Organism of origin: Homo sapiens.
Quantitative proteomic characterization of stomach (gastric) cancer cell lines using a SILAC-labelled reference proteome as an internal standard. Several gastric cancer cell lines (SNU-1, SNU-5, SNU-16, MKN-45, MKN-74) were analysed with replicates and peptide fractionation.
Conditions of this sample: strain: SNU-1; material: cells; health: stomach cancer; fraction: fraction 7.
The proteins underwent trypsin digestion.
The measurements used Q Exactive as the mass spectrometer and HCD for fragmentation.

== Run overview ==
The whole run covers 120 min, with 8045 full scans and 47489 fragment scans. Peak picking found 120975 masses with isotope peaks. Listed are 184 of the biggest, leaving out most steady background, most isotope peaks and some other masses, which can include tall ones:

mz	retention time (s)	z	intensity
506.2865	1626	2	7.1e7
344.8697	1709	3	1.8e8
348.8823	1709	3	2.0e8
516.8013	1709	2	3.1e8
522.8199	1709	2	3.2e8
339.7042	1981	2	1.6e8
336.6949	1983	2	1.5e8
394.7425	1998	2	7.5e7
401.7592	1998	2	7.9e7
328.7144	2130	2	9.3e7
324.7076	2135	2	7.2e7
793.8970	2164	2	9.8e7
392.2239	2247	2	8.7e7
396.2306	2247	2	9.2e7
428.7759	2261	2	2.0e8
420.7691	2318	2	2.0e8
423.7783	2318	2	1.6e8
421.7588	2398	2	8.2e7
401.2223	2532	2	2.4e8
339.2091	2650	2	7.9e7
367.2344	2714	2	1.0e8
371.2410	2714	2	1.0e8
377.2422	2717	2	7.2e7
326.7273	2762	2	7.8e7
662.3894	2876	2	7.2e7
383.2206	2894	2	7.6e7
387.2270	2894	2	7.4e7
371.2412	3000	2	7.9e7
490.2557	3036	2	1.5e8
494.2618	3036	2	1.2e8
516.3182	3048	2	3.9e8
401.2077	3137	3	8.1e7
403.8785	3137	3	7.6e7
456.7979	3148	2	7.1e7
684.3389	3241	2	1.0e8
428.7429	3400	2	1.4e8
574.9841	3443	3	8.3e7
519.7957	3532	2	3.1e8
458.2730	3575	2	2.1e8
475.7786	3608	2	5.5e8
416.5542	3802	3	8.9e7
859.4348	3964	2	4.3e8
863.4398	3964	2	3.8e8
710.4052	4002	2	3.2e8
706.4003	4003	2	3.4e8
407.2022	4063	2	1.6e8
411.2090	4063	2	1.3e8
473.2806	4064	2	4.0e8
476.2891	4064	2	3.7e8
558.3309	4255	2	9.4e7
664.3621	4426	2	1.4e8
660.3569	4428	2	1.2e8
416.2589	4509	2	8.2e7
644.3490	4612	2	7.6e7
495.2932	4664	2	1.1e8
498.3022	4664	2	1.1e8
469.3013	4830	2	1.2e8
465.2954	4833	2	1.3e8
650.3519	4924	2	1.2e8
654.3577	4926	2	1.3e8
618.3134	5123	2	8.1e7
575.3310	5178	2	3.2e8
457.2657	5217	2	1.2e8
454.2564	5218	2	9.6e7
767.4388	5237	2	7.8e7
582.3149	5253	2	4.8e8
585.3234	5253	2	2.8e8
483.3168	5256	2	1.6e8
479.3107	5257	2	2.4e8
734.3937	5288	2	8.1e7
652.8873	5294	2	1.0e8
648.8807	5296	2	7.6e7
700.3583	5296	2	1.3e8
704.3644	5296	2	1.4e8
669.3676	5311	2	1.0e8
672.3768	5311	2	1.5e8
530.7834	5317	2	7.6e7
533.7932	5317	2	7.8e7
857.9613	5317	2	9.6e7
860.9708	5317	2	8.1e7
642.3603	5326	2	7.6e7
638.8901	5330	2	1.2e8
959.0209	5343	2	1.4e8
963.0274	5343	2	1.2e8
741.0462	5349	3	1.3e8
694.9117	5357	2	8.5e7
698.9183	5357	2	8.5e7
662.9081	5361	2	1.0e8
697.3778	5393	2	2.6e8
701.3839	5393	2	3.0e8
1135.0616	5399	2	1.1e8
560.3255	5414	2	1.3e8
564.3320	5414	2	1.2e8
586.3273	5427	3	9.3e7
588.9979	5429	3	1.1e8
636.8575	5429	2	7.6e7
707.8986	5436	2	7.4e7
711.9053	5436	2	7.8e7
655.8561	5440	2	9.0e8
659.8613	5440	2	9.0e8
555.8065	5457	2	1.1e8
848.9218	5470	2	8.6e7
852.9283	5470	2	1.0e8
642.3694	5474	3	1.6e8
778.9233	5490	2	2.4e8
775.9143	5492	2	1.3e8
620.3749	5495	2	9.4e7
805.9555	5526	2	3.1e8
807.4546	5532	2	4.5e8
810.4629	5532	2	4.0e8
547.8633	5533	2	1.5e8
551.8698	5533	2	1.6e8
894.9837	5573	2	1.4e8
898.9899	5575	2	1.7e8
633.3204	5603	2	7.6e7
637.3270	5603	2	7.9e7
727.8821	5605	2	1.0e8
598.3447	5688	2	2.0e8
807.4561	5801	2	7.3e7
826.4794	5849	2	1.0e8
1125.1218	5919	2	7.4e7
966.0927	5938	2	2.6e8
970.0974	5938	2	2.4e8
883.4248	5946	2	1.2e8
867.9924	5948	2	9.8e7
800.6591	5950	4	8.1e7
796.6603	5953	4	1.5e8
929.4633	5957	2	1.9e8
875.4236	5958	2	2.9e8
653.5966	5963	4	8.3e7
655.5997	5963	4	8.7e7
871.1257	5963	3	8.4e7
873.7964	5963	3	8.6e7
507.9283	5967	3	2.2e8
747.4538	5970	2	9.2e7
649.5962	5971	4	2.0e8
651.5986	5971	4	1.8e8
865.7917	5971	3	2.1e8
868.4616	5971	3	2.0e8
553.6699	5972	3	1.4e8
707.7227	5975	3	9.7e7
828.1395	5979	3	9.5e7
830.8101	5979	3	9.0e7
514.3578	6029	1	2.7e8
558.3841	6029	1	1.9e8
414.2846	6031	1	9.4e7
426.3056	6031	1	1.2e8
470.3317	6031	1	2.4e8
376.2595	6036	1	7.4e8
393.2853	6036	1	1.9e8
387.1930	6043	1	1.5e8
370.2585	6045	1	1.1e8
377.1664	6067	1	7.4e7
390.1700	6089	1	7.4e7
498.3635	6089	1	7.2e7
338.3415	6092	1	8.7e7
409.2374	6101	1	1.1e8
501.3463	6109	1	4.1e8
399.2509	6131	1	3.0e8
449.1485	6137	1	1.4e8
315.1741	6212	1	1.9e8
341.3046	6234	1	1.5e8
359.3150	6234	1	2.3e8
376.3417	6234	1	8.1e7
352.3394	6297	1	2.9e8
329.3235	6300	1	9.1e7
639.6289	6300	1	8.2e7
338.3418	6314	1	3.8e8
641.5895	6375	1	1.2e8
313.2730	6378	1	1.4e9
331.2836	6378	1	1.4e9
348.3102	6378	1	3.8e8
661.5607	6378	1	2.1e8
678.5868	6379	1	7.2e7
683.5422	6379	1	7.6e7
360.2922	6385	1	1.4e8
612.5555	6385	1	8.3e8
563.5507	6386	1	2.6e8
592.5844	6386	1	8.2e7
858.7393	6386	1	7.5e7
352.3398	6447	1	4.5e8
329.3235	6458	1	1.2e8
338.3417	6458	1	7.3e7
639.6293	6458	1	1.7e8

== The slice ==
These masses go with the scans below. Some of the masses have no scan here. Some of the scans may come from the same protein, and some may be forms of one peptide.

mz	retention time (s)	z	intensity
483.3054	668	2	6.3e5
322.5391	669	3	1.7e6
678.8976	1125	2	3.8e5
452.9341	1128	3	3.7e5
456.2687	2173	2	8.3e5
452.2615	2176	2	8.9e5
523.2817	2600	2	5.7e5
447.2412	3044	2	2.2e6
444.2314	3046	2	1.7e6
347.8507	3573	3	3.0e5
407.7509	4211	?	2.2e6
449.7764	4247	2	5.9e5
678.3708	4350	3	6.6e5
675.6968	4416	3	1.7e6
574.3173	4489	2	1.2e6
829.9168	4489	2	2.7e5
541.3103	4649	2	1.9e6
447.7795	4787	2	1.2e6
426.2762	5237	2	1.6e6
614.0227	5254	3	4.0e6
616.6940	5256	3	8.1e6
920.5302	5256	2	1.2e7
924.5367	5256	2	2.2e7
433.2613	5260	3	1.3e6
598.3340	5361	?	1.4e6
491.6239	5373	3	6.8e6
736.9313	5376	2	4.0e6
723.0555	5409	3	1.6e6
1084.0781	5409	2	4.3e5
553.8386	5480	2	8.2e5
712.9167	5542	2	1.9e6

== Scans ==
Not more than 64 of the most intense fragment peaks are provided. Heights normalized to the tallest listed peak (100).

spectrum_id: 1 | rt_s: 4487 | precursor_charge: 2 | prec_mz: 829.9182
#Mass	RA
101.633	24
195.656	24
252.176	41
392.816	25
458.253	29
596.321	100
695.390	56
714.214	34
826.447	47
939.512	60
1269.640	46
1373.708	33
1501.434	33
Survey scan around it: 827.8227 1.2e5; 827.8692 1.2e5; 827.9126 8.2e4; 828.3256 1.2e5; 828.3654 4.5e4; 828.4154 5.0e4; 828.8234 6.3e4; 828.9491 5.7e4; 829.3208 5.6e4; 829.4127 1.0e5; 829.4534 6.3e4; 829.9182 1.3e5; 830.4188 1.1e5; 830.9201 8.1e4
Labelled peaks: 596.321 -> y5; 695.390 -> y6; 826.447 -> y7; 939.512 -> y8
Top hit: GTGSSSSGVLMVGPNFR[Label:13C(6)] (prob. 0.90)

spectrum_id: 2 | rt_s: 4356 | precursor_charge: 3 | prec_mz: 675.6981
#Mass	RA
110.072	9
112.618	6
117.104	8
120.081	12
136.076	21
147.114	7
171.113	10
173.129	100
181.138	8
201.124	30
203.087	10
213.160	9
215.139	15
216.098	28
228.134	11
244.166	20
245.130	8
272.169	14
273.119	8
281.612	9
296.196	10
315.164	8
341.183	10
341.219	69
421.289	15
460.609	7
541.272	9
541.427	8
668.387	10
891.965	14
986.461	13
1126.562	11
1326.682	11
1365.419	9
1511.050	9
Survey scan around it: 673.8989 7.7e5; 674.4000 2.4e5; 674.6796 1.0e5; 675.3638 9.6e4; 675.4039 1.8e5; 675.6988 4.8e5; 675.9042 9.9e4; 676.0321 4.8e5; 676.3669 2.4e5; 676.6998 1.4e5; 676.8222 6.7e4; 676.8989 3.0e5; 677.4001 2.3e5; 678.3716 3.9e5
Labelled peaks: 147.114 -> y1; 244.166 -> y2; 341.219 -> y3; 171.113 -> y3^2+; 1126.562 -> y10; 1326.682 -> y12; 201.124 -> b2; 315.164 -> b3; 173.129 -> a2; 215.139 -> internal-IT; 216.098 -> internal-NT; 228.134 -> internal-LN; 273.119 -> internal-NTG; 110.072 -> imm. H; 136.076 -> imm. Y
Top hit: SLNTGIITVQNYGSHVPPK (prob. 0.90)

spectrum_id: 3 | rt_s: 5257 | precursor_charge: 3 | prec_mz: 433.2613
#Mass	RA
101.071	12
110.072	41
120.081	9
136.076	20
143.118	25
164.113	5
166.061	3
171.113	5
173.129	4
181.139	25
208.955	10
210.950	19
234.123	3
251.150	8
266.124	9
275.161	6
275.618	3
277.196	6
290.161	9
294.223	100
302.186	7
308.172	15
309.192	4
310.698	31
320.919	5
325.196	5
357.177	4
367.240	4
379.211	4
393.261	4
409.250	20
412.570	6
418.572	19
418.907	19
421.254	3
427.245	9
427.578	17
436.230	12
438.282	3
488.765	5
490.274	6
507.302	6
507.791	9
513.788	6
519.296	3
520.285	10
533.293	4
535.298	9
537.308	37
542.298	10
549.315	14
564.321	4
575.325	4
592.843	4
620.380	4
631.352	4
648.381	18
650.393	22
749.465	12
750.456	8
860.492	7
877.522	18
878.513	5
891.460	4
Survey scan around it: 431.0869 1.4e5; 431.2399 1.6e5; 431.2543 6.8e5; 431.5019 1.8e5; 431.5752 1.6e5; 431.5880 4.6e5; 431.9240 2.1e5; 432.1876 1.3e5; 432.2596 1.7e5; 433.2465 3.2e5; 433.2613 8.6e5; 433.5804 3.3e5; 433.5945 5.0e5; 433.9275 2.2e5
Labelled peaks: 181.139 -> y1; 294.223 -> y2; 409.250 -> y3; 537.308 -> y4; 650.393 -> y5; 749.465 -> y6; 877.522 -> y7; 507.791 -> y8^2+; 592.843 -> y10^2+; 171.113 -> b2; 421.254 -> b4; 549.315 -> b5; 275.161 -> b5^2+; 648.381 -> b6; 164.113 -> y1-NH3; 277.196 -> y2-NH3; 519.296 -> y4-H2O; 520.285 -> y4-NH3; 860.492 -> y7-NH3; 631.352 -> b6-NH3; 143.118 -> a2; 393.261 -> a4; 251.150 -> internal-LH; 266.124 -> internal-HQ; 308.172 -> internal-GLH; 357.177 -> internal-LQD; 379.211 -> internal-LHQ; 436.230 -> internal-GLHQ; 101.071 -> imm. Q; 110.072 -> imm. H
Top hit: LGLHQVLQDLR[Label:13C(6)] (prob. 0.99)

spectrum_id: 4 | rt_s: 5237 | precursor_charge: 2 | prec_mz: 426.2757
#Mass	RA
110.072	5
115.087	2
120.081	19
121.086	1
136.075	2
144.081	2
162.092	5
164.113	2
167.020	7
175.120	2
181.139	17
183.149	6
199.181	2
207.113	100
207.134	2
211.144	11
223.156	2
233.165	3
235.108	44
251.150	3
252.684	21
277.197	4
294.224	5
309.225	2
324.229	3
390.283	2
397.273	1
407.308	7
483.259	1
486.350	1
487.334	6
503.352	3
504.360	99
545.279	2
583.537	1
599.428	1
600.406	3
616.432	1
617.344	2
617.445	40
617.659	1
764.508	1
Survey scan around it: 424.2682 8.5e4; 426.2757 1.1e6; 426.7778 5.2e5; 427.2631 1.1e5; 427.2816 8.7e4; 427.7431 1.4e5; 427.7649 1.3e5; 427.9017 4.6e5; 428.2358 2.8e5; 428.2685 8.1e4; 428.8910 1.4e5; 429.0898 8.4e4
Labelled peaks: 181.139 -> y1; 294.224 -> y2; 407.308 -> y3; 504.360 -> y4; 252.684 -> y4^2+; 617.445 -> y5; 309.225 -> y5^2+; 764.508 -> y6; 235.108 -> b2; 164.113 -> y1-NH3; 277.197 -> y2-NH3; 390.283 -> y3-NH3; 486.350 -> y4-H2O; 487.334 -> y4-NH3; 207.113 -> a2; 183.149 -> internal-LP-CO; 211.144 -> internal-LP; 324.229 -> internal-LPL; 120.081 -> imm. F; 121.086 -> imm. F isotope
Top hit: SFLPLIR[Label:13C(6)] (prob. 0.85); else SFIPLLR[Label:13C(6)] (prob. 0.05); else SFLPILR[Label:13C(6)] (prob. 0.05)

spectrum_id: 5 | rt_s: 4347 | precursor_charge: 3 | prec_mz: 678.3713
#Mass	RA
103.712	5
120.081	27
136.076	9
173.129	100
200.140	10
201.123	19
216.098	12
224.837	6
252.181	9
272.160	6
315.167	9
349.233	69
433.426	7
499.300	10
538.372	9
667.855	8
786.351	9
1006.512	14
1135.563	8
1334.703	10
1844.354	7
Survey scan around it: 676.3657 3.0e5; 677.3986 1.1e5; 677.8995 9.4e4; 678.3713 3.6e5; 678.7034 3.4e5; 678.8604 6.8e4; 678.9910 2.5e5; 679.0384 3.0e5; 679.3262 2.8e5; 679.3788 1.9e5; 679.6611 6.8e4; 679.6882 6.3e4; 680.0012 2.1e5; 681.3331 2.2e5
Relative to scan 2, this peptide measures about 8.02 Da heavier. Recurring here: that scan's b2 and b3. Shifted by that mass: that scan's y2 to 252.181, y3 to 349.233, y12 to 1334.703.
Labelled peaks: 252.181 -> y2; 349.233 -> y3; 1006.512 -> y9; 1334.703 -> y12; 667.855 -> y12^2+; 201.123 -> b2; 315.167 -> b3; 173.129 -> a2; 216.098 -> internal-NT; 272.160 -> internal-TGI; 136.076 -> imm. Y
Top hit: SLNTGIITVQNYGSHVPPK[Label:13C(6)15N(2)] (prob. 0.90)

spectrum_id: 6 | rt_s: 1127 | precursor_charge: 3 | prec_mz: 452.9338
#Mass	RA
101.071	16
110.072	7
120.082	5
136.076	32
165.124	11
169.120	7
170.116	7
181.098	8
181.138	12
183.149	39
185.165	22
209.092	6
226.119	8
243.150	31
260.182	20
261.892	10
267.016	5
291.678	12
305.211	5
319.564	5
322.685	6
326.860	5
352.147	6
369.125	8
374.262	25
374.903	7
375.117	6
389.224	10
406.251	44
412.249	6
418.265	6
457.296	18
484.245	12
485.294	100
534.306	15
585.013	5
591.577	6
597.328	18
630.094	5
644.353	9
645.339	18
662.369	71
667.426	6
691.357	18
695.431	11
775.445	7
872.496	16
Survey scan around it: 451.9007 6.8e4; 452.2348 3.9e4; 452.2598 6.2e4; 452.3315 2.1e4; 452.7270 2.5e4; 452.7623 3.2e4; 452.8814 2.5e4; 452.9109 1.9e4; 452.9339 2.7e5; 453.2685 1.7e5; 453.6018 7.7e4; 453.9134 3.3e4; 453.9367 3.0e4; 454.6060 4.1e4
Labelled peaks: 181.138 -> y1; 406.251 -> y3; 534.306 -> y4; 662.369 -> y5; 775.445 -> y6; 872.496 -> y7; 260.182 -> b2; 485.294 -> b4; 243.150 -> b4^2+; 291.678 -> b5^2+; 695.431 -> b6; 412.249 -> b7^2+; 389.224 -> y3-NH3; 645.339 -> y5-NH3; 170.116 -> b3-H2O^2+; 457.296 -> a4; 226.119 -> internal-PQ; 101.071 -> imm. Q
Top hit: R[Label:13C(6)]PPQPIQQPQR[Label:13C(6)] (prob. 0.99)

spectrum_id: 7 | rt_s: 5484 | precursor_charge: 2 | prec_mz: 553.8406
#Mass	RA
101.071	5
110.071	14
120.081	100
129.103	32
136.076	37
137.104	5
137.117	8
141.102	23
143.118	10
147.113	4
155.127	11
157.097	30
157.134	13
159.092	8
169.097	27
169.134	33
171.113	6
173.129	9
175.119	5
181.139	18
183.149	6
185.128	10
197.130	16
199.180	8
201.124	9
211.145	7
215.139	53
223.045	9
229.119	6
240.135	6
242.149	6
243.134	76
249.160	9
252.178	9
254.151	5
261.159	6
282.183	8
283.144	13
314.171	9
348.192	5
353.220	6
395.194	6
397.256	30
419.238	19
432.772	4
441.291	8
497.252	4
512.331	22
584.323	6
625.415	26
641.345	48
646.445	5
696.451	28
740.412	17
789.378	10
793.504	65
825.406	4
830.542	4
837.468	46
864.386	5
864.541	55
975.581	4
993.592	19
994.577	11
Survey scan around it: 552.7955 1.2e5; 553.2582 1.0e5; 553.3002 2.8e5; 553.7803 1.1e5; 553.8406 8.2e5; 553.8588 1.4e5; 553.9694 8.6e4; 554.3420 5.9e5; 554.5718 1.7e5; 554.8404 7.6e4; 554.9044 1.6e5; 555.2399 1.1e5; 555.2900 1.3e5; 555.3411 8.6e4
Labelled peaks: 181.139 -> y1; 441.291 -> y3; 512.331 -> y4; 625.415 -> y5; 696.451 -> y6; 793.504 -> y7; 397.256 -> y7^2+; 864.541 -> y8; 432.772 -> y8^2+; 993.592 -> y9; 243.134 -> b2; 314.171 -> b3; 975.581 -> y9-H2O; 215.139 -> a2; 141.102 -> internal-AP-CO; 157.134 -> internal-AL-CO; 169.097 -> internal-AP; 185.128 -> internal-AL; 240.135 -> internal-APA; 261.159 -> internal-FL; 282.183 -> internal-PAL; 353.220 -> internal-APAL; 120.081 -> imm. F
Top hit: IEAPALAFLR[Label:13C(6)] (prob. 0.90)

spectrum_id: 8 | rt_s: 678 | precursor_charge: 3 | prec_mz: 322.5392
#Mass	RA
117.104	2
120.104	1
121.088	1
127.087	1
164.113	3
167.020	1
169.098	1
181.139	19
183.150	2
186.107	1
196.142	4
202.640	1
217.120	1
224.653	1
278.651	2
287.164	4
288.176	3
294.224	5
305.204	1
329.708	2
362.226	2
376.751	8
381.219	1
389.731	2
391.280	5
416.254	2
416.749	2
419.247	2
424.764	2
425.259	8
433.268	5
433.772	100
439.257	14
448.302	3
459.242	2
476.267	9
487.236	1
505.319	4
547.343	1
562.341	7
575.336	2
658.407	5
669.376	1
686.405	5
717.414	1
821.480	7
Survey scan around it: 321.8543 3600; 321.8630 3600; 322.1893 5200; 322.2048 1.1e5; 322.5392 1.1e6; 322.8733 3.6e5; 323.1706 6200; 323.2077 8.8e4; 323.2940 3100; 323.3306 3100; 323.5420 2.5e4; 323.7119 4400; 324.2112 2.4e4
Labelled peaks: 181.139 -> y1; 294.224 -> y2; 391.280 -> y3; 196.142 -> y3^2+; 448.302 -> y4; 224.653 -> y4^2+; 575.336 -> b6; 288.176 -> b6^2+; 164.113 -> y1-NH3; 658.407 -> y7-NH3; 329.708 -> y7-NH3^2+; 547.343 -> a6
Top hit: R[Label:13C(6)]QGGLGPIR[Label:13C(6)] (prob. 0.95)

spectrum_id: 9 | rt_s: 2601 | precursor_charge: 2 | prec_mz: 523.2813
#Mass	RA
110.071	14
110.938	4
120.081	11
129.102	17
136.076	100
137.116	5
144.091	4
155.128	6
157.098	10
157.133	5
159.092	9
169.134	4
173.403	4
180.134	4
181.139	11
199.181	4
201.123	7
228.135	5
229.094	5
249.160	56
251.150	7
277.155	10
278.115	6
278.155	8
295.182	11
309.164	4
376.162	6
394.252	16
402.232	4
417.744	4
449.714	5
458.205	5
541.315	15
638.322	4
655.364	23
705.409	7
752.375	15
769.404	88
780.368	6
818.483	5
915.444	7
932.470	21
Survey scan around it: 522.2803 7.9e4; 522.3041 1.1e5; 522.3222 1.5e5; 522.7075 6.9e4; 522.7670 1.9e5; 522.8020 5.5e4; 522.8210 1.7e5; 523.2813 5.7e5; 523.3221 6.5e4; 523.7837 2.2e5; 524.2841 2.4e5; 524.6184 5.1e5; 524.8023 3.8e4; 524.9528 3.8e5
Labelled peaks: 181.139 -> y1; 295.182 -> y2; 394.252 -> y3; 541.315 -> y4; 655.364 -> y5; 769.404 -> y6; 932.470 -> y7; 277.155 -> b2; 278.155 -> y2-NH3; 752.375 -> y6-NH3; 915.444 -> y7-NH3; 249.160 -> a2; 229.094 -> internal-NN; 278.115 -> internal-YN; 376.162 -> internal-NNF; 120.081 -> imm. F; 136.076 -> imm. Y
Top hit: LYNNFVNR[Label:13C(6)] (prob. 0.99)

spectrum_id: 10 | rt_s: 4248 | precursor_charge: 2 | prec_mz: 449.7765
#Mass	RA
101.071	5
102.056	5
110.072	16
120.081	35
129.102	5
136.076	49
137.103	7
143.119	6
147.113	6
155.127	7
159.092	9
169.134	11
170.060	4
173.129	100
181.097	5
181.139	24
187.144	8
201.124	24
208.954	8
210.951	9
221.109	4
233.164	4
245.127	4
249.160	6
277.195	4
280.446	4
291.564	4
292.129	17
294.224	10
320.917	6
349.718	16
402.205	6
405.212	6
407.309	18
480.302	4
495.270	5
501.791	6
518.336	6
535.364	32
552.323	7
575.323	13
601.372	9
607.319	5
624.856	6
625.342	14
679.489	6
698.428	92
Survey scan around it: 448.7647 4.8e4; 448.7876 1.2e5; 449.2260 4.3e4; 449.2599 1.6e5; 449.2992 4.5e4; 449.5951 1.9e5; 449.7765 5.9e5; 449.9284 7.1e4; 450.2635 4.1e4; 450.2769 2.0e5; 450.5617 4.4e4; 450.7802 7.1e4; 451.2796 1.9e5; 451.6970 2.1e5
Labelled peaks: 181.139 -> y1; 294.224 -> y2; 407.309 -> y3; 535.364 -> y4; 698.428 -> y5; 349.718 -> y5^2+; 201.124 -> b2; 277.195 -> y2-NH3; 518.336 -> y4-NH3; 173.129 -> a2; 292.129 -> internal-YQ; 405.212 -> internal-LYQ; 101.071 -> imm. Q; 136.076 -> imm. Y
Top hit: SLYQLIR[Label:13C(6)] (prob. 0.99)

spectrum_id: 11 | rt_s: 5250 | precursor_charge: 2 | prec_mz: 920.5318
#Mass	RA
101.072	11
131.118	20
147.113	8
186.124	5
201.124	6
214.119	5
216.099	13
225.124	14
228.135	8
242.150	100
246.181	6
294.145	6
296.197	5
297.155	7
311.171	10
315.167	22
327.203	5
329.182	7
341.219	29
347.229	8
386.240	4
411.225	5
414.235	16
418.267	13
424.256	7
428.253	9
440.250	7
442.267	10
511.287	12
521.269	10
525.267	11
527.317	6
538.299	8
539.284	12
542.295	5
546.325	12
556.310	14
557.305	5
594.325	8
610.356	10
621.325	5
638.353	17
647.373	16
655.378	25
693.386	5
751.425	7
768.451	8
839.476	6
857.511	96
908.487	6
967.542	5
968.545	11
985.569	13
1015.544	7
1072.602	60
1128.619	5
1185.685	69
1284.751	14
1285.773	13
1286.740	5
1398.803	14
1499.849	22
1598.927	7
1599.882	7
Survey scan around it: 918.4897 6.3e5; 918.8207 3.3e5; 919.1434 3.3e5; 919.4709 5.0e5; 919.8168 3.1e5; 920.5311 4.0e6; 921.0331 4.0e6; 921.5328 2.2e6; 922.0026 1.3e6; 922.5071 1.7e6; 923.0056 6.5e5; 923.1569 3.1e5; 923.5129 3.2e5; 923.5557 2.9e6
Labelled peaks: 147.113 -> y1; 246.181 -> y2; 347.229 -> y3; 418.267 -> y4; 546.325 -> y5; 647.373 -> y6; 857.511 -> y8; 985.569 -> y9; 1072.602 -> y10; 1185.685 -> y11; 1284.751 -> y12; 1398.803 -> y13; 1499.849 -> y14; 1598.927 -> y15; 242.150 -> b2; 341.219 -> b3; 442.267 -> b4; 556.310 -> b5; 655.378 -> b6; 968.545 -> y9-NH3; 225.124 -> b2-NH3; 424.256 -> b4-H2O; 538.299 -> b5-H2O; 539.284 -> b5-NH3; 638.353 -> b6-NH3; 186.124 -> internal-NV-CO; 201.124 -> internal-VT; 214.119 -> internal-NV; 216.099 -> internal-TN; 228.135 -> internal-QV; 297.155 -> internal-VTN-H2O; 311.171 -> internal-QVT-H2O; 315.167 -> internal-VTN; 327.203 -> internal-NVL; 329.182 -> internal-QVT; 414.235 -> internal-VTNV; 428.253 -> internal-TNVL; 440.250 -> internal-QPLT; 511.287 -> internal-PLTQA; 101.072 -> imm. Q
Top hit: LQVTNVLSQPLTQATVK (prob. 0.99)

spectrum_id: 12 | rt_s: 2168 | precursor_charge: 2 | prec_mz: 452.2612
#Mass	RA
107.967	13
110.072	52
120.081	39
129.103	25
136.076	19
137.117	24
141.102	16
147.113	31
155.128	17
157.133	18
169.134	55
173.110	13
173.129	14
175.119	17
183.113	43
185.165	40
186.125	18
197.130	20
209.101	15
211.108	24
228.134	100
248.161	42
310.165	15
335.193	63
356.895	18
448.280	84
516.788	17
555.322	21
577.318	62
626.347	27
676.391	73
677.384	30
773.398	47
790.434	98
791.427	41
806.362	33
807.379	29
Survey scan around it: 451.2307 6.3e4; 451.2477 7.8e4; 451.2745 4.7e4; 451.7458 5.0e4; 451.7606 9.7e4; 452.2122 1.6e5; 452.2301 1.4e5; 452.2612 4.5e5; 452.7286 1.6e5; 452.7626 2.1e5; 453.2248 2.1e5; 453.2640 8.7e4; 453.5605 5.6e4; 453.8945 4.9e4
Labelled peaks: 147.113 -> y1; 248.161 -> y2; 335.193 -> y3; 448.280 -> y4; 577.318 -> y5; 676.391 -> y6; 790.434 -> y7; 228.134 -> b2; 129.103 -> y1-H2O; 773.398 -> y7-NH3; 211.108 -> b2-NH3
Top hit: INVELSTK (prob. 0.99)

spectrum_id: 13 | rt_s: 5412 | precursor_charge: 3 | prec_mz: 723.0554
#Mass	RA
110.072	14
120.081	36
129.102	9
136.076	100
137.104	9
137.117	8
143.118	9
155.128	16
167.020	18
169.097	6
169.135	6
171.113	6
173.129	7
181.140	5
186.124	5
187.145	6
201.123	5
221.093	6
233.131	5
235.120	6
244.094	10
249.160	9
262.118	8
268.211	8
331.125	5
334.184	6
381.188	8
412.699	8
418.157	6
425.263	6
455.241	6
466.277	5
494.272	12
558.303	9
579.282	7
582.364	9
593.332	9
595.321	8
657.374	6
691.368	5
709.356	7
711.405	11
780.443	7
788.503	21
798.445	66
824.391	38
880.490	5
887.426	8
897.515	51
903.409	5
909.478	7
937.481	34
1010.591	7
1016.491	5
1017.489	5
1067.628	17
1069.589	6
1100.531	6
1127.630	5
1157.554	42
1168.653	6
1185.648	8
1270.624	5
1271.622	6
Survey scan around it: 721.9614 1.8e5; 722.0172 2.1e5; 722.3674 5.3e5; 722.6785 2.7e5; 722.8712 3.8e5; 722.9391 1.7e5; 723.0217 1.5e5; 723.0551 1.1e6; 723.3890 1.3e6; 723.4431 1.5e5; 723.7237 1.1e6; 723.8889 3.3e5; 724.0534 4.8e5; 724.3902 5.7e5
Labelled peaks: 155.128 -> y1; 268.211 -> y2; 582.364 -> y5; 711.405 -> y6; 798.445 -> y7; 897.515 -> y8; 1010.591 -> y9; 1067.628 -> y10; 381.188 -> b4; 494.272 -> b5; 595.321 -> b6; 709.356 -> b8; 824.391 -> b9; 412.699 -> b9^2+; 937.481 -> b10; 1100.531 -> b11; 1157.554 -> b12; 579.282 -> b12^2+; 1270.624 -> b13; 137.117 -> y1-H2O; 780.443 -> y7-H2O; 880.490 -> y8-NH3; 129.102 -> a2; 466.277 -> a5; 909.478 -> a10; 143.118 -> internal-GI-CO; 171.113 -> internal-GI; 173.129 -> internal-SL-CO; 201.123 -> internal-SL; 221.093 -> internal-YG; 244.094 -> internal-EN; 331.125 -> internal-SEN; 418.157 -> internal-SENS; 110.072 -> imm. H; 136.076 -> imm. Y; 1271.622 -> b13 isotope
Top hit: VGSHITGGDIYGIVSENSLIK[Label:13C(6)15N(2)] (prob. 0.99)

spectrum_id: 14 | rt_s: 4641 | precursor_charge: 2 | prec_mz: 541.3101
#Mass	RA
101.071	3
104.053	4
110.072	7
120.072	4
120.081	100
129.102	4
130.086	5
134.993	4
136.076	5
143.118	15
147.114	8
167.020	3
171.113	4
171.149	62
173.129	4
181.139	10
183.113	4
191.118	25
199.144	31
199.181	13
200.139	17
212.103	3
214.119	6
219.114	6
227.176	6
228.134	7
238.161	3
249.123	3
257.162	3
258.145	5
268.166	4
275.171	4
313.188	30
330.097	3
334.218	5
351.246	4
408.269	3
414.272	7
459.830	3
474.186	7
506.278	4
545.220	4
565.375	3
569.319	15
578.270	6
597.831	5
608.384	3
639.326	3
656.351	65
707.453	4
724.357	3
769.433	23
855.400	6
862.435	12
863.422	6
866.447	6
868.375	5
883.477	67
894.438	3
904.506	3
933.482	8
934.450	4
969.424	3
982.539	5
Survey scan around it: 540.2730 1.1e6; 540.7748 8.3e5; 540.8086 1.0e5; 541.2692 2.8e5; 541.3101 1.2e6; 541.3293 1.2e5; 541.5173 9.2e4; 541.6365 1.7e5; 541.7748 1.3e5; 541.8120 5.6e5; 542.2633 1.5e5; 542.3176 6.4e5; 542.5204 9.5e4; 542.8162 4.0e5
Labelled peaks: 181.139 -> y1; 238.161 -> y2; 351.246 -> y3; 569.319 -> y5; 656.351 -> y6; 769.433 -> y7; 883.477 -> y8; 982.539 -> y9; 199.144 -> b2; 313.188 -> b3; 334.218 -> y3-NH3; 639.326 -> y6-NH3; 866.447 -> y8-NH3; 171.149 -> a2; 143.118 -> internal-LG-CO; 171.113 -> internal-LG; 200.139 -> internal-NI-CO; 214.119 -> internal-VN; 228.134 -> internal-NI; 104.053 -> imm. M
Top hit: VVNISSMLGR[Label:13C(6)] (prob. 0.99)

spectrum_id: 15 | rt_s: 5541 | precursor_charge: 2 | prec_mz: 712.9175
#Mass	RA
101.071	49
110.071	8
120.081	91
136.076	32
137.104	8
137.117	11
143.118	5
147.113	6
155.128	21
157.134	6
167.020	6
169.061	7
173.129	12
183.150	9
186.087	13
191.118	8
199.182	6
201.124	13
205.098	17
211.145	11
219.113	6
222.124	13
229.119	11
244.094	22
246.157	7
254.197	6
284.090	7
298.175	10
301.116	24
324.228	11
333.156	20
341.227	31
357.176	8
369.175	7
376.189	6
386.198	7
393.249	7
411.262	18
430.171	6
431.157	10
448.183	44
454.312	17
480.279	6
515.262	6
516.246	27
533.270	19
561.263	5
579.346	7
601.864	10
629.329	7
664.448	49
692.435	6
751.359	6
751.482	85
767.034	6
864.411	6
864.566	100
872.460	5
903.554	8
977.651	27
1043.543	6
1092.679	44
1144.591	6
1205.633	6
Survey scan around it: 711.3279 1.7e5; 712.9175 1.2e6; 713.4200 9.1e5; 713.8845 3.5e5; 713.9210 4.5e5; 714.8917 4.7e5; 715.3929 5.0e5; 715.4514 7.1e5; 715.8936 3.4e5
Labelled peaks: 155.128 -> y1; 254.197 -> y2; 341.227 -> y3; 454.312 -> y4; 664.448 -> y6; 751.482 -> y7; 864.566 -> y8; 977.651 -> y9; 1092.679 -> y10; 205.098 -> b2; 333.156 -> b3; 448.183 -> b4; 561.263 -> b5; 137.117 -> y1-H2O; 601.864 -> y11-H2O^2+; 430.171 -> b4-H2O; 431.157 -> b4-NH3; 533.270 -> a5; 173.129 -> internal-IS-CO; 183.150 -> internal-PL-CO; 186.087 -> internal-GQ; 201.124 -> internal-IS; 211.145 -> internal-PL; 229.119 -> internal-DI; 244.094 -> internal-QD; 298.175 -> internal-ISP; 301.116 -> internal-GQD; 324.228 -> internal-PLL; 357.176 -> internal-QDI; 411.262 -> internal-IISP; 101.071 -> imm. Q; 120.081 -> imm. F
Top hit: FGQDIISPLLSVK[Label:13C(6)15N(2)] (prob. 0.99)

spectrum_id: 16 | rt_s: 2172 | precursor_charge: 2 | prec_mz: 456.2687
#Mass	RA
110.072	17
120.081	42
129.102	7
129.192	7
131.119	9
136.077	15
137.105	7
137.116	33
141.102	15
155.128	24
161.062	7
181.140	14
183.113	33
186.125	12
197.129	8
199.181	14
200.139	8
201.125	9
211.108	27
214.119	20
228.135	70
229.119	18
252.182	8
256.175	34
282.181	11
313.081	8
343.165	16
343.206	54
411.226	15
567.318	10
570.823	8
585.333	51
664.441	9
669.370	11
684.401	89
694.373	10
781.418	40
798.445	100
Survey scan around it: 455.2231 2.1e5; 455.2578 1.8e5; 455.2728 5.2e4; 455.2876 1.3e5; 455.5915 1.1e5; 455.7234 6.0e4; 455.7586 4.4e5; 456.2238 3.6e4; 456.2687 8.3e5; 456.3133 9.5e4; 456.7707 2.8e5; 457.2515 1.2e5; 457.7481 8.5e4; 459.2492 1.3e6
Relative to scan 12, the neutral mass is about 8.02 Da heavier. Recurring here: that scan's b2. Shifted by that mass: scan 12's y1 to 155.128, y2 to 256.175, y3 to 343.206, y5 to 585.333, y6 to 684.401.
Labelled peaks: 155.128 -> y1; 256.175 -> y2; 343.206 -> y3; 585.333 -> y5; 684.401 -> y6; 798.445 -> y7; 228.135 -> b2; 137.116 -> y1-H2O; 567.318 -> y5-H2O; 781.418 -> y7-NH3; 211.108 -> b2-NH3; 200.139 -> a2; 183.113 -> internal-LS-H2O; 186.125 -> internal-NV-CO; 201.125 -> internal-LS; 214.119 -> internal-NV; 229.119 -> internal-VE
Top hit: INVELSTK[Label:13C(6)15N(2)] (prob. 0.99)

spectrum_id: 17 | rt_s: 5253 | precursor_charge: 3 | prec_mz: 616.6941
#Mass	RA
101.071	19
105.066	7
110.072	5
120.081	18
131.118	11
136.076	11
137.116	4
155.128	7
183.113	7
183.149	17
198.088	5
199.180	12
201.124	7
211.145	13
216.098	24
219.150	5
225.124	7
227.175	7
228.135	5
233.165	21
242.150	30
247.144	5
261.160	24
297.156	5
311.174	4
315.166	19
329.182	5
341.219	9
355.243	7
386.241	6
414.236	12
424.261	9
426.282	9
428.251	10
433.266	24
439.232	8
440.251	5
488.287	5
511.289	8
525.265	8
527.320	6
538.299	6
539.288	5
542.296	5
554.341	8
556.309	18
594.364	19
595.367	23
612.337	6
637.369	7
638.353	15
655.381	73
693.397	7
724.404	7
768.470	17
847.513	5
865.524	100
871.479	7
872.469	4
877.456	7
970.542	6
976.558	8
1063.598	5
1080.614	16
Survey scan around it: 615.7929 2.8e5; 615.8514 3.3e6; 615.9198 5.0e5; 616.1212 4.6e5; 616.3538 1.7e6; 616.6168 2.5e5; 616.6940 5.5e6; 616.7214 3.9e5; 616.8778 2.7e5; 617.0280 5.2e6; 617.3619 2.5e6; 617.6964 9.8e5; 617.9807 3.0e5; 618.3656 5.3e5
Compared with scan 11, this peptide measures about 8.01 Da heavier. Shared peaks include that scan's b2, b3, b5 and b6. Moved by the same mass: scan 11's y1 to 155.128, y3 to 355.243, y4 to 426.282, y5 to 554.341, y8 to 865.524.
Labelled peaks: 155.128 -> y1; 355.243 -> y3; 426.282 -> y4; 554.341 -> y5; 865.524 -> y8; 433.266 -> y8^2+; 242.150 -> b2; 341.219 -> b3; 556.309 -> b5; 655.381 -> b6; 768.470 -> b7; 1080.614 -> b10; 137.116 -> y1-H2O; 847.513 -> y8-H2O; 976.558 -> y9-NH3; 488.287 -> y9-H2O^2+; 225.124 -> b2-NH3; 424.261 -> b4-H2O; 538.299 -> b5-H2O; 539.288 -> b5-NH3; 637.369 -> b6-H2O; 638.353 -> b6-NH3; 183.113 -> internal-VT-H2O; 183.149 -> internal-PL-CO; 198.088 -> internal-TN-H2O; 201.124 -> internal-VT; 211.145 -> internal-PL; 216.098 -> internal-TN; 228.135 -> internal-QV; 297.156 -> internal-VTN-H2O; 311.174 -> internal-QVT-H2O; 315.166 -> internal-VTN; 329.182 -> internal-QVT; 414.236 -> internal-VTNV; 428.251 -> internal-TNVL; 440.251 -> internal-QPLT; 511.289 -> internal-PLTQA; 612.337 -> internal-PLTQAT; 101.071 -> imm. Q
Top hit: LQVTNVLSQPLTQATVK[Label:13C(6)15N(2)] (prob. 0.95)

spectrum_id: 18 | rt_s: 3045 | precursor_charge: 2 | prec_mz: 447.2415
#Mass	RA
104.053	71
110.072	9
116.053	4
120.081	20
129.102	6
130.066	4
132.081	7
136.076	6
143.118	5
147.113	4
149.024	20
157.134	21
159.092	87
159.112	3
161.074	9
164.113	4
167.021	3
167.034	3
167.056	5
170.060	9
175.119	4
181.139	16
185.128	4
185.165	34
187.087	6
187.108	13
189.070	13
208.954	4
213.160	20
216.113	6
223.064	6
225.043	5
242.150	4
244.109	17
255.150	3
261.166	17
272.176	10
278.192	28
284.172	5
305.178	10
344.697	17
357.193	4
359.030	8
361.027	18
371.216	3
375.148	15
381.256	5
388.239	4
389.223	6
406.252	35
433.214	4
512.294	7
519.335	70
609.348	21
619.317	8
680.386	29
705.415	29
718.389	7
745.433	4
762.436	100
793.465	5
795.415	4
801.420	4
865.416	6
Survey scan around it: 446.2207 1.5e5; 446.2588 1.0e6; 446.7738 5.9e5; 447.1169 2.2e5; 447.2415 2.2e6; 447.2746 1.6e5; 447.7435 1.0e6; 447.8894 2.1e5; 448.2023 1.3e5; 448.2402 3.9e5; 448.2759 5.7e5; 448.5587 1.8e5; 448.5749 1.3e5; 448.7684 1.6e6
Labelled peaks: 181.139 -> y1; 278.192 -> y2; 406.252 -> y3; 519.335 -> y4; 705.415 -> y5; 762.436 -> y6; 189.070 -> b2; 375.148 -> b3; 164.113 -> y1-NH3; 261.166 -> y2-NH3; 388.239 -> y3-H2O; 389.223 -> y3-NH3; 344.697 -> y5-NH3^2+; 161.074 -> a2; 216.113 -> internal-GW-CO; 242.150 -> internal-IQ; 244.109 -> internal-GW; 357.193 -> internal-GWI; 104.053 -> imm. M; 159.092 -> imm. W
Top hit: MGWIQPR[Label:13C(6)] (prob. 0.99)

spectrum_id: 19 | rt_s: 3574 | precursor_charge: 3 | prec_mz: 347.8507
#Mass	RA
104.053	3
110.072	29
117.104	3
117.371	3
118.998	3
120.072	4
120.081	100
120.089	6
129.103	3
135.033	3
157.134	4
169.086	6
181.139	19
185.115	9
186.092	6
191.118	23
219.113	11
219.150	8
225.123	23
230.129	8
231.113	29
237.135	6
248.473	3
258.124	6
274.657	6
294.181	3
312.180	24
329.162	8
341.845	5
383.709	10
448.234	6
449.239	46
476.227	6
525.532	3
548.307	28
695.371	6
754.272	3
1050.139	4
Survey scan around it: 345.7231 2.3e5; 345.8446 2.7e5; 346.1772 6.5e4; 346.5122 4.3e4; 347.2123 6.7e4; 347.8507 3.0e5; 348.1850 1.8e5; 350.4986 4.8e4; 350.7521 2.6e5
Labelled peaks: 181.139 -> y1; 312.180 -> y2; 449.239 -> y3; 225.123 -> y3^2+; 548.307 -> y4; 274.657 -> y4^2+; 695.371 -> y5; 383.709 -> y6^2+; 258.124 -> b2-H2O; 329.162 -> b3-H2O; 476.227 -> b4-H2O; 341.845 -> precursor-H2O^3+; 191.118 -> internal-FA-CO; 219.113 -> internal-FA; 237.135 -> internal-VH; 104.053 -> imm. M; 110.072 -> imm. H; 120.081 -> imm. F
Top hit: QFAFVHMR[Label:13C(6)] (prob. 0.99)

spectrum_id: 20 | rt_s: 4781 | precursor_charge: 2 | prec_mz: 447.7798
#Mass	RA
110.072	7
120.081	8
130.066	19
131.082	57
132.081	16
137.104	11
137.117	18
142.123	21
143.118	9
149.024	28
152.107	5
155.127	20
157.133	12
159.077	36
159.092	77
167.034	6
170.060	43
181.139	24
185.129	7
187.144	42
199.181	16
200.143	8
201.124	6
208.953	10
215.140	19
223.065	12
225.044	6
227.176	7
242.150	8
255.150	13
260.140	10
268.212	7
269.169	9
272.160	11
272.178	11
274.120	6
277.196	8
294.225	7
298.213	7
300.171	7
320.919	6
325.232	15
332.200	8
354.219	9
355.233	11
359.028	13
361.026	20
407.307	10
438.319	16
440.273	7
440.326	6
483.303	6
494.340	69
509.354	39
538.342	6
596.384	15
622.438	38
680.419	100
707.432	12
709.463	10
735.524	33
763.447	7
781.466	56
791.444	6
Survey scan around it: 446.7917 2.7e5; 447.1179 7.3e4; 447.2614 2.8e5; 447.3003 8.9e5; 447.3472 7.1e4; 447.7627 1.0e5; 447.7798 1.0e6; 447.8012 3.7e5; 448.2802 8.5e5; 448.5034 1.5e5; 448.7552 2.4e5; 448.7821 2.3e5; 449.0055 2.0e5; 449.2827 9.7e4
Labelled peaks: 181.139 -> y1; 294.225 -> y2; 407.307 -> y3; 494.340 -> y4; 680.419 -> y5; 781.466 -> y6; 215.140 -> b2; 277.196 -> y2-NH3; 332.200 -> y5-NH3^2+; 187.144 -> a2; 159.092 -> imm. W
Top hit: ITWSIIR[Label:13C(6)] (prob. 0.99)

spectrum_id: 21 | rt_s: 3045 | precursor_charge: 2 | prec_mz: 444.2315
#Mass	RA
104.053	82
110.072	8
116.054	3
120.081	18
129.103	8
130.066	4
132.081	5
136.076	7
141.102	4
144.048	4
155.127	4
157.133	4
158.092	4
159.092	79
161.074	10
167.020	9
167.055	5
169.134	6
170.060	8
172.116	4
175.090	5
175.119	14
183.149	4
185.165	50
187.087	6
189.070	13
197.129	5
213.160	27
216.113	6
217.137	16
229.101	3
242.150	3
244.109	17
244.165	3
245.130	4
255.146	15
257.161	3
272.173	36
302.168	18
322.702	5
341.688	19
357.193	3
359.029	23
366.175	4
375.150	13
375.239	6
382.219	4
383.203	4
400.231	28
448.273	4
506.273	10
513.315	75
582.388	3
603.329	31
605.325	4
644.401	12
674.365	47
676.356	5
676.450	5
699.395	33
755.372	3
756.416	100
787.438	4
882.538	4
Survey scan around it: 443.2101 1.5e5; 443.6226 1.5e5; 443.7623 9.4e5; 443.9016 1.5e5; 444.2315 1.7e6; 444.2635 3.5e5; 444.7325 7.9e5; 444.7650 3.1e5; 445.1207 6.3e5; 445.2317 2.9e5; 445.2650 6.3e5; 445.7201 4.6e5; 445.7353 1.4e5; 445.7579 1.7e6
Compared with scan 18, this peptide measures about 6.02 Da lighter. Recurring here: scan 18's b2 and b3. Moved by the same mass: scan 18's y1 to 175.119, y2 to 272.173, y3 to 400.231, y4 to 513.315, y5 to 699.395.
Labelled peaks: 175.119 -> y1; 272.173 -> y2; 400.231 -> y3; 513.315 -> y4; 257.161 -> y4^2+; 699.395 -> y5; 756.416 -> y6; 189.070 -> b2; 375.150 -> b3; 158.092 -> y1-NH3; 255.146 -> y2-NH3; 382.219 -> y3-H2O; 383.203 -> y3-NH3; 341.688 -> y5-NH3^2+; 161.074 -> a2; 216.113 -> internal-GW-CO; 242.150 -> internal-IQ; 244.109 -> internal-GW; 357.193 -> internal-GWI; 104.053 -> imm. M; 159.092 -> imm. W
Top hit: MGWIQPR (prob. 0.99)

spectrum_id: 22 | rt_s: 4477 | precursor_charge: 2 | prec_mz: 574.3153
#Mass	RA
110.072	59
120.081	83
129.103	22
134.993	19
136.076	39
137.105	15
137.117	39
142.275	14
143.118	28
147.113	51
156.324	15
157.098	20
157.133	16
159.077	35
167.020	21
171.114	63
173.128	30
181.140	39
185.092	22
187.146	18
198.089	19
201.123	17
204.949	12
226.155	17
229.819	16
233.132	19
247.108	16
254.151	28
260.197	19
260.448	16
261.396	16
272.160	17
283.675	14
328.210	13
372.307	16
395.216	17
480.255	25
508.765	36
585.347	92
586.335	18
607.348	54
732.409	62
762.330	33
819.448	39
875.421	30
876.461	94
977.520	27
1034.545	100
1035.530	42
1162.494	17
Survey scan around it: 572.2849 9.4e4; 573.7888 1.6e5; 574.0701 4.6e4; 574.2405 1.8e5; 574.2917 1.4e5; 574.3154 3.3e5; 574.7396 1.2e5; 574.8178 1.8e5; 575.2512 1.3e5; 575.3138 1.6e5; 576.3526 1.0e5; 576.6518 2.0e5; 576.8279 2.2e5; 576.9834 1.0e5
Labelled peaks: 181.140 -> y1; 328.210 -> y2; 585.347 -> y5; 732.409 -> y6; 819.448 -> y7; 876.461 -> y8; 977.520 -> y9; 1034.545 -> y10; 171.114 -> b2; 272.160 -> b3; 480.255 -> y9-H2O^2+; 508.765 -> y10-H2O^2+; 254.151 -> b3-H2O; 143.118 -> a2; 159.077 -> internal-GT; 173.128 -> internal-TV-CO; 201.123 -> internal-TV; 120.081 -> imm. F
Top hit: IGTGSFGTVFR[Label:13C(6)] (prob. 0.99)

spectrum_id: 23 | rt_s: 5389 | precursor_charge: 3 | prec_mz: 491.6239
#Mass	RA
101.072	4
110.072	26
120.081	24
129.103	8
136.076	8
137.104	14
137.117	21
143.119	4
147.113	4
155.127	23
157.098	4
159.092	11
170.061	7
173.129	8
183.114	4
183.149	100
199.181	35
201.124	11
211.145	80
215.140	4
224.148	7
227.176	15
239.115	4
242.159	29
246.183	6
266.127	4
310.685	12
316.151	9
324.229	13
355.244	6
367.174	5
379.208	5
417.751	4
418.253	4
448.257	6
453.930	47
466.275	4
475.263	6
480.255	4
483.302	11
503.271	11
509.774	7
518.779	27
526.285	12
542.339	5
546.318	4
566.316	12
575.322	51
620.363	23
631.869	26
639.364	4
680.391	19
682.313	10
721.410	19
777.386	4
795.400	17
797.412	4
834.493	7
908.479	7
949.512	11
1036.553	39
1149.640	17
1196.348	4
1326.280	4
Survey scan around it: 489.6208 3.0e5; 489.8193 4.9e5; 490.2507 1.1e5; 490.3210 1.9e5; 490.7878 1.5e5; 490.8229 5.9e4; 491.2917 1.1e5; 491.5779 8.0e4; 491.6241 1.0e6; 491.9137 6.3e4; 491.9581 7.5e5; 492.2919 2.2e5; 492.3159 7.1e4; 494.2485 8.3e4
Labelled peaks: 155.127 -> y1; 242.159 -> y2; 355.244 -> y3; 483.302 -> y4; 620.363 -> y5; 310.685 -> y5^2+; 721.410 -> y6; 834.493 -> y7; 417.751 -> y7^2+; 949.512 -> y8; 475.263 -> y8^2+; 1036.553 -> y9; 518.779 -> y9^2+; 1149.640 -> y10; 575.322 -> y10^2+; 631.869 -> y11^2+; 680.391 -> y12^2+; 453.930 -> y12^3+; 211.145 -> b2; 324.229 -> b3; 137.117 -> y1-H2O; 224.148 -> y2-H2O; 466.275 -> y4-NH3; 509.774 -> y9-H2O^2+; 566.316 -> y10-H2O^2+; 183.149 -> a2; 173.129 -> internal-LS-CO; 183.114 -> internal-LS-H2O; 199.181 -> internal-LL-CO; 201.124 -> internal-LS; 215.140 -> internal-LT; 227.176 -> internal-LL; 239.115 -> internal-TH; 266.127 -> internal-HQ; 316.151 -> internal-LSD; 367.174 -> internal-THQ; 379.208 -> internal-HQI; 480.255 -> internal-LTHQ; 526.285 -> internal-PLLSD; 101.072 -> imm. Q; 110.072 -> imm. H; 418.253 -> y7^2+ isotope
Top hit: IPLLSDLTHQISK[Label:13C(6)15N(2)] (prob. 0.99)

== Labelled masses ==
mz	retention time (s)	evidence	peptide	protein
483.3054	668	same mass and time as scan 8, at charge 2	R[Label:13C(6)]QGGLGPIR[Label:13C(6)]	PRDX4
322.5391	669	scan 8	R[Label:13C(6)]QGGLGPIR[Label:13C(6)]	PRDX4
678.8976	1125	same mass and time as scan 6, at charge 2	R[Label:13C(6)]PPQPIQQPQR[Label:13C(6)]	ADAM10
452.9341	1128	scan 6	R[Label:13C(6)]PPQPIQQPQR[Label:13C(6)]	ADAM10
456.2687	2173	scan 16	INVELSTK[Label:13C(6)15N(2)]	RBM14
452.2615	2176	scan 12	INVELSTK	RBM14
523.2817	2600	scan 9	LYNNFVNR[Label:13C(6)]	MYO5C
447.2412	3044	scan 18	MGWIQPR[Label:13C(6)]	BOP1
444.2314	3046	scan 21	MGWIQPR	BOP1
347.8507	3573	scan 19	QFAFVHMR[Label:13C(6)]	RBM14
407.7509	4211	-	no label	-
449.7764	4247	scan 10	SLYQLIR[Label:13C(6)]	MYO5C
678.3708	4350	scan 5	SLNTGIITVQNYGSHVPPK[Label:13C(6)15N(2)]	ADAM10
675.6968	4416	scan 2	SLNTGIITVQNYGSHVPPK	ADAM10
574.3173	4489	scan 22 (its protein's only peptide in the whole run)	IGTGSFGTVFR[Label:13C(6)]	ARAF (rests on one peptide)
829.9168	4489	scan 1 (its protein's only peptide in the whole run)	GTGSSSSGVLMVGPNFR[Label:13C(6)]	CSNK1G3 (rests on one peptide)
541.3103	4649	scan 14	VVNISSMLGR[Label:13C(6)]	BDH1
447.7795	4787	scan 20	ITWSIIR[Label:13C(6)]	ATP6V1A
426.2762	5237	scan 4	SFLPLIR[Label:13C(6)]	BDH1 (or a close relative)
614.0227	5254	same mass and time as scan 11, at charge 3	LQVTNVLSQPLTQATVK	RPN2
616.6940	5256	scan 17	LQVTNVLSQPLTQATVK[Label:13C(6)15N(2)]	RPN2
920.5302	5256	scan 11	LQVTNVLSQPLTQATVK	RPN2
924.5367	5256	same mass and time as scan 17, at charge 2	LQVTNVLSQPLTQATVK[Label:13C(6)15N(2)]	RPN2
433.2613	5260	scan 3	LGLHQVLQDLR[Label:13C(6)]	DIAPH1
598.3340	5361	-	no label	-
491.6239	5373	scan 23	IPLLSDLTHQISK[Label:13C(6)15N(2)]	PRDX4
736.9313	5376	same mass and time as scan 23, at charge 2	IPLLSDLTHQISK[Label:13C(6)15N(2)]	PRDX4
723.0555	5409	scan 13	VGSHITGGDIYGIVSENSLIK[Label:13C(6)15N(2)]	ATP6V1A
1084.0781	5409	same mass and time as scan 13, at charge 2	VGSHITGGDIYGIVSENSLIK[Label:13C(6)15N(2)]	ATP6V1A
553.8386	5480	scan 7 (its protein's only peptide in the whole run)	IEAPALAFLR[Label:13C(6)]	LRRC8A (rests on one peptide)
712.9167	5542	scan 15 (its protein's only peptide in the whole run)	FGQDIISPLLSVK[Label:13C(6)15N(2)]	SCFD1 (rests on one peptide)

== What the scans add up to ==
- Scans 2, 5 and 6: 2 peptides of Disintegrin and metalloproteinase domain-containing protein 10 (ADAM10, O14672). These scans cover residues 357-375 and 724-734 of its 748 residues.
- Scans 4 and 14: 2 peptides of D-beta-hydroxybutyrate dehydrogenase, mitochondrial (BDH1, Q02338). These scans cover residues 178-184 and 190-199 of its 343 residues. 1 of the peptides could also come from a close relative.
- Scans 8 and 23: 2 peptides of Peroxiredoxin-4 (PRDX4, Q13162). These scans cover residues 165-186 of its 271 residues.
- Scans 9 and 10: 2 peptides of Unconventional myosin-Vc (MYO5C, Q9NQX4). These scans cover residues 525-532 and 825-831 of its 1742 residues.
- Scans 12, 16 and 19: 2 peptides of RNA-binding protein 14 (RBM14, Q96PK6). These scans cover residues 36-43 and 142-149 of its 669 residues.
- Scans 13 and 20: 2 peptides of V-type proton ATPase catalytic subunit A (ATP6V1A, P38606). These scans cover residues 143-163 and 565-571 of its 617 residues.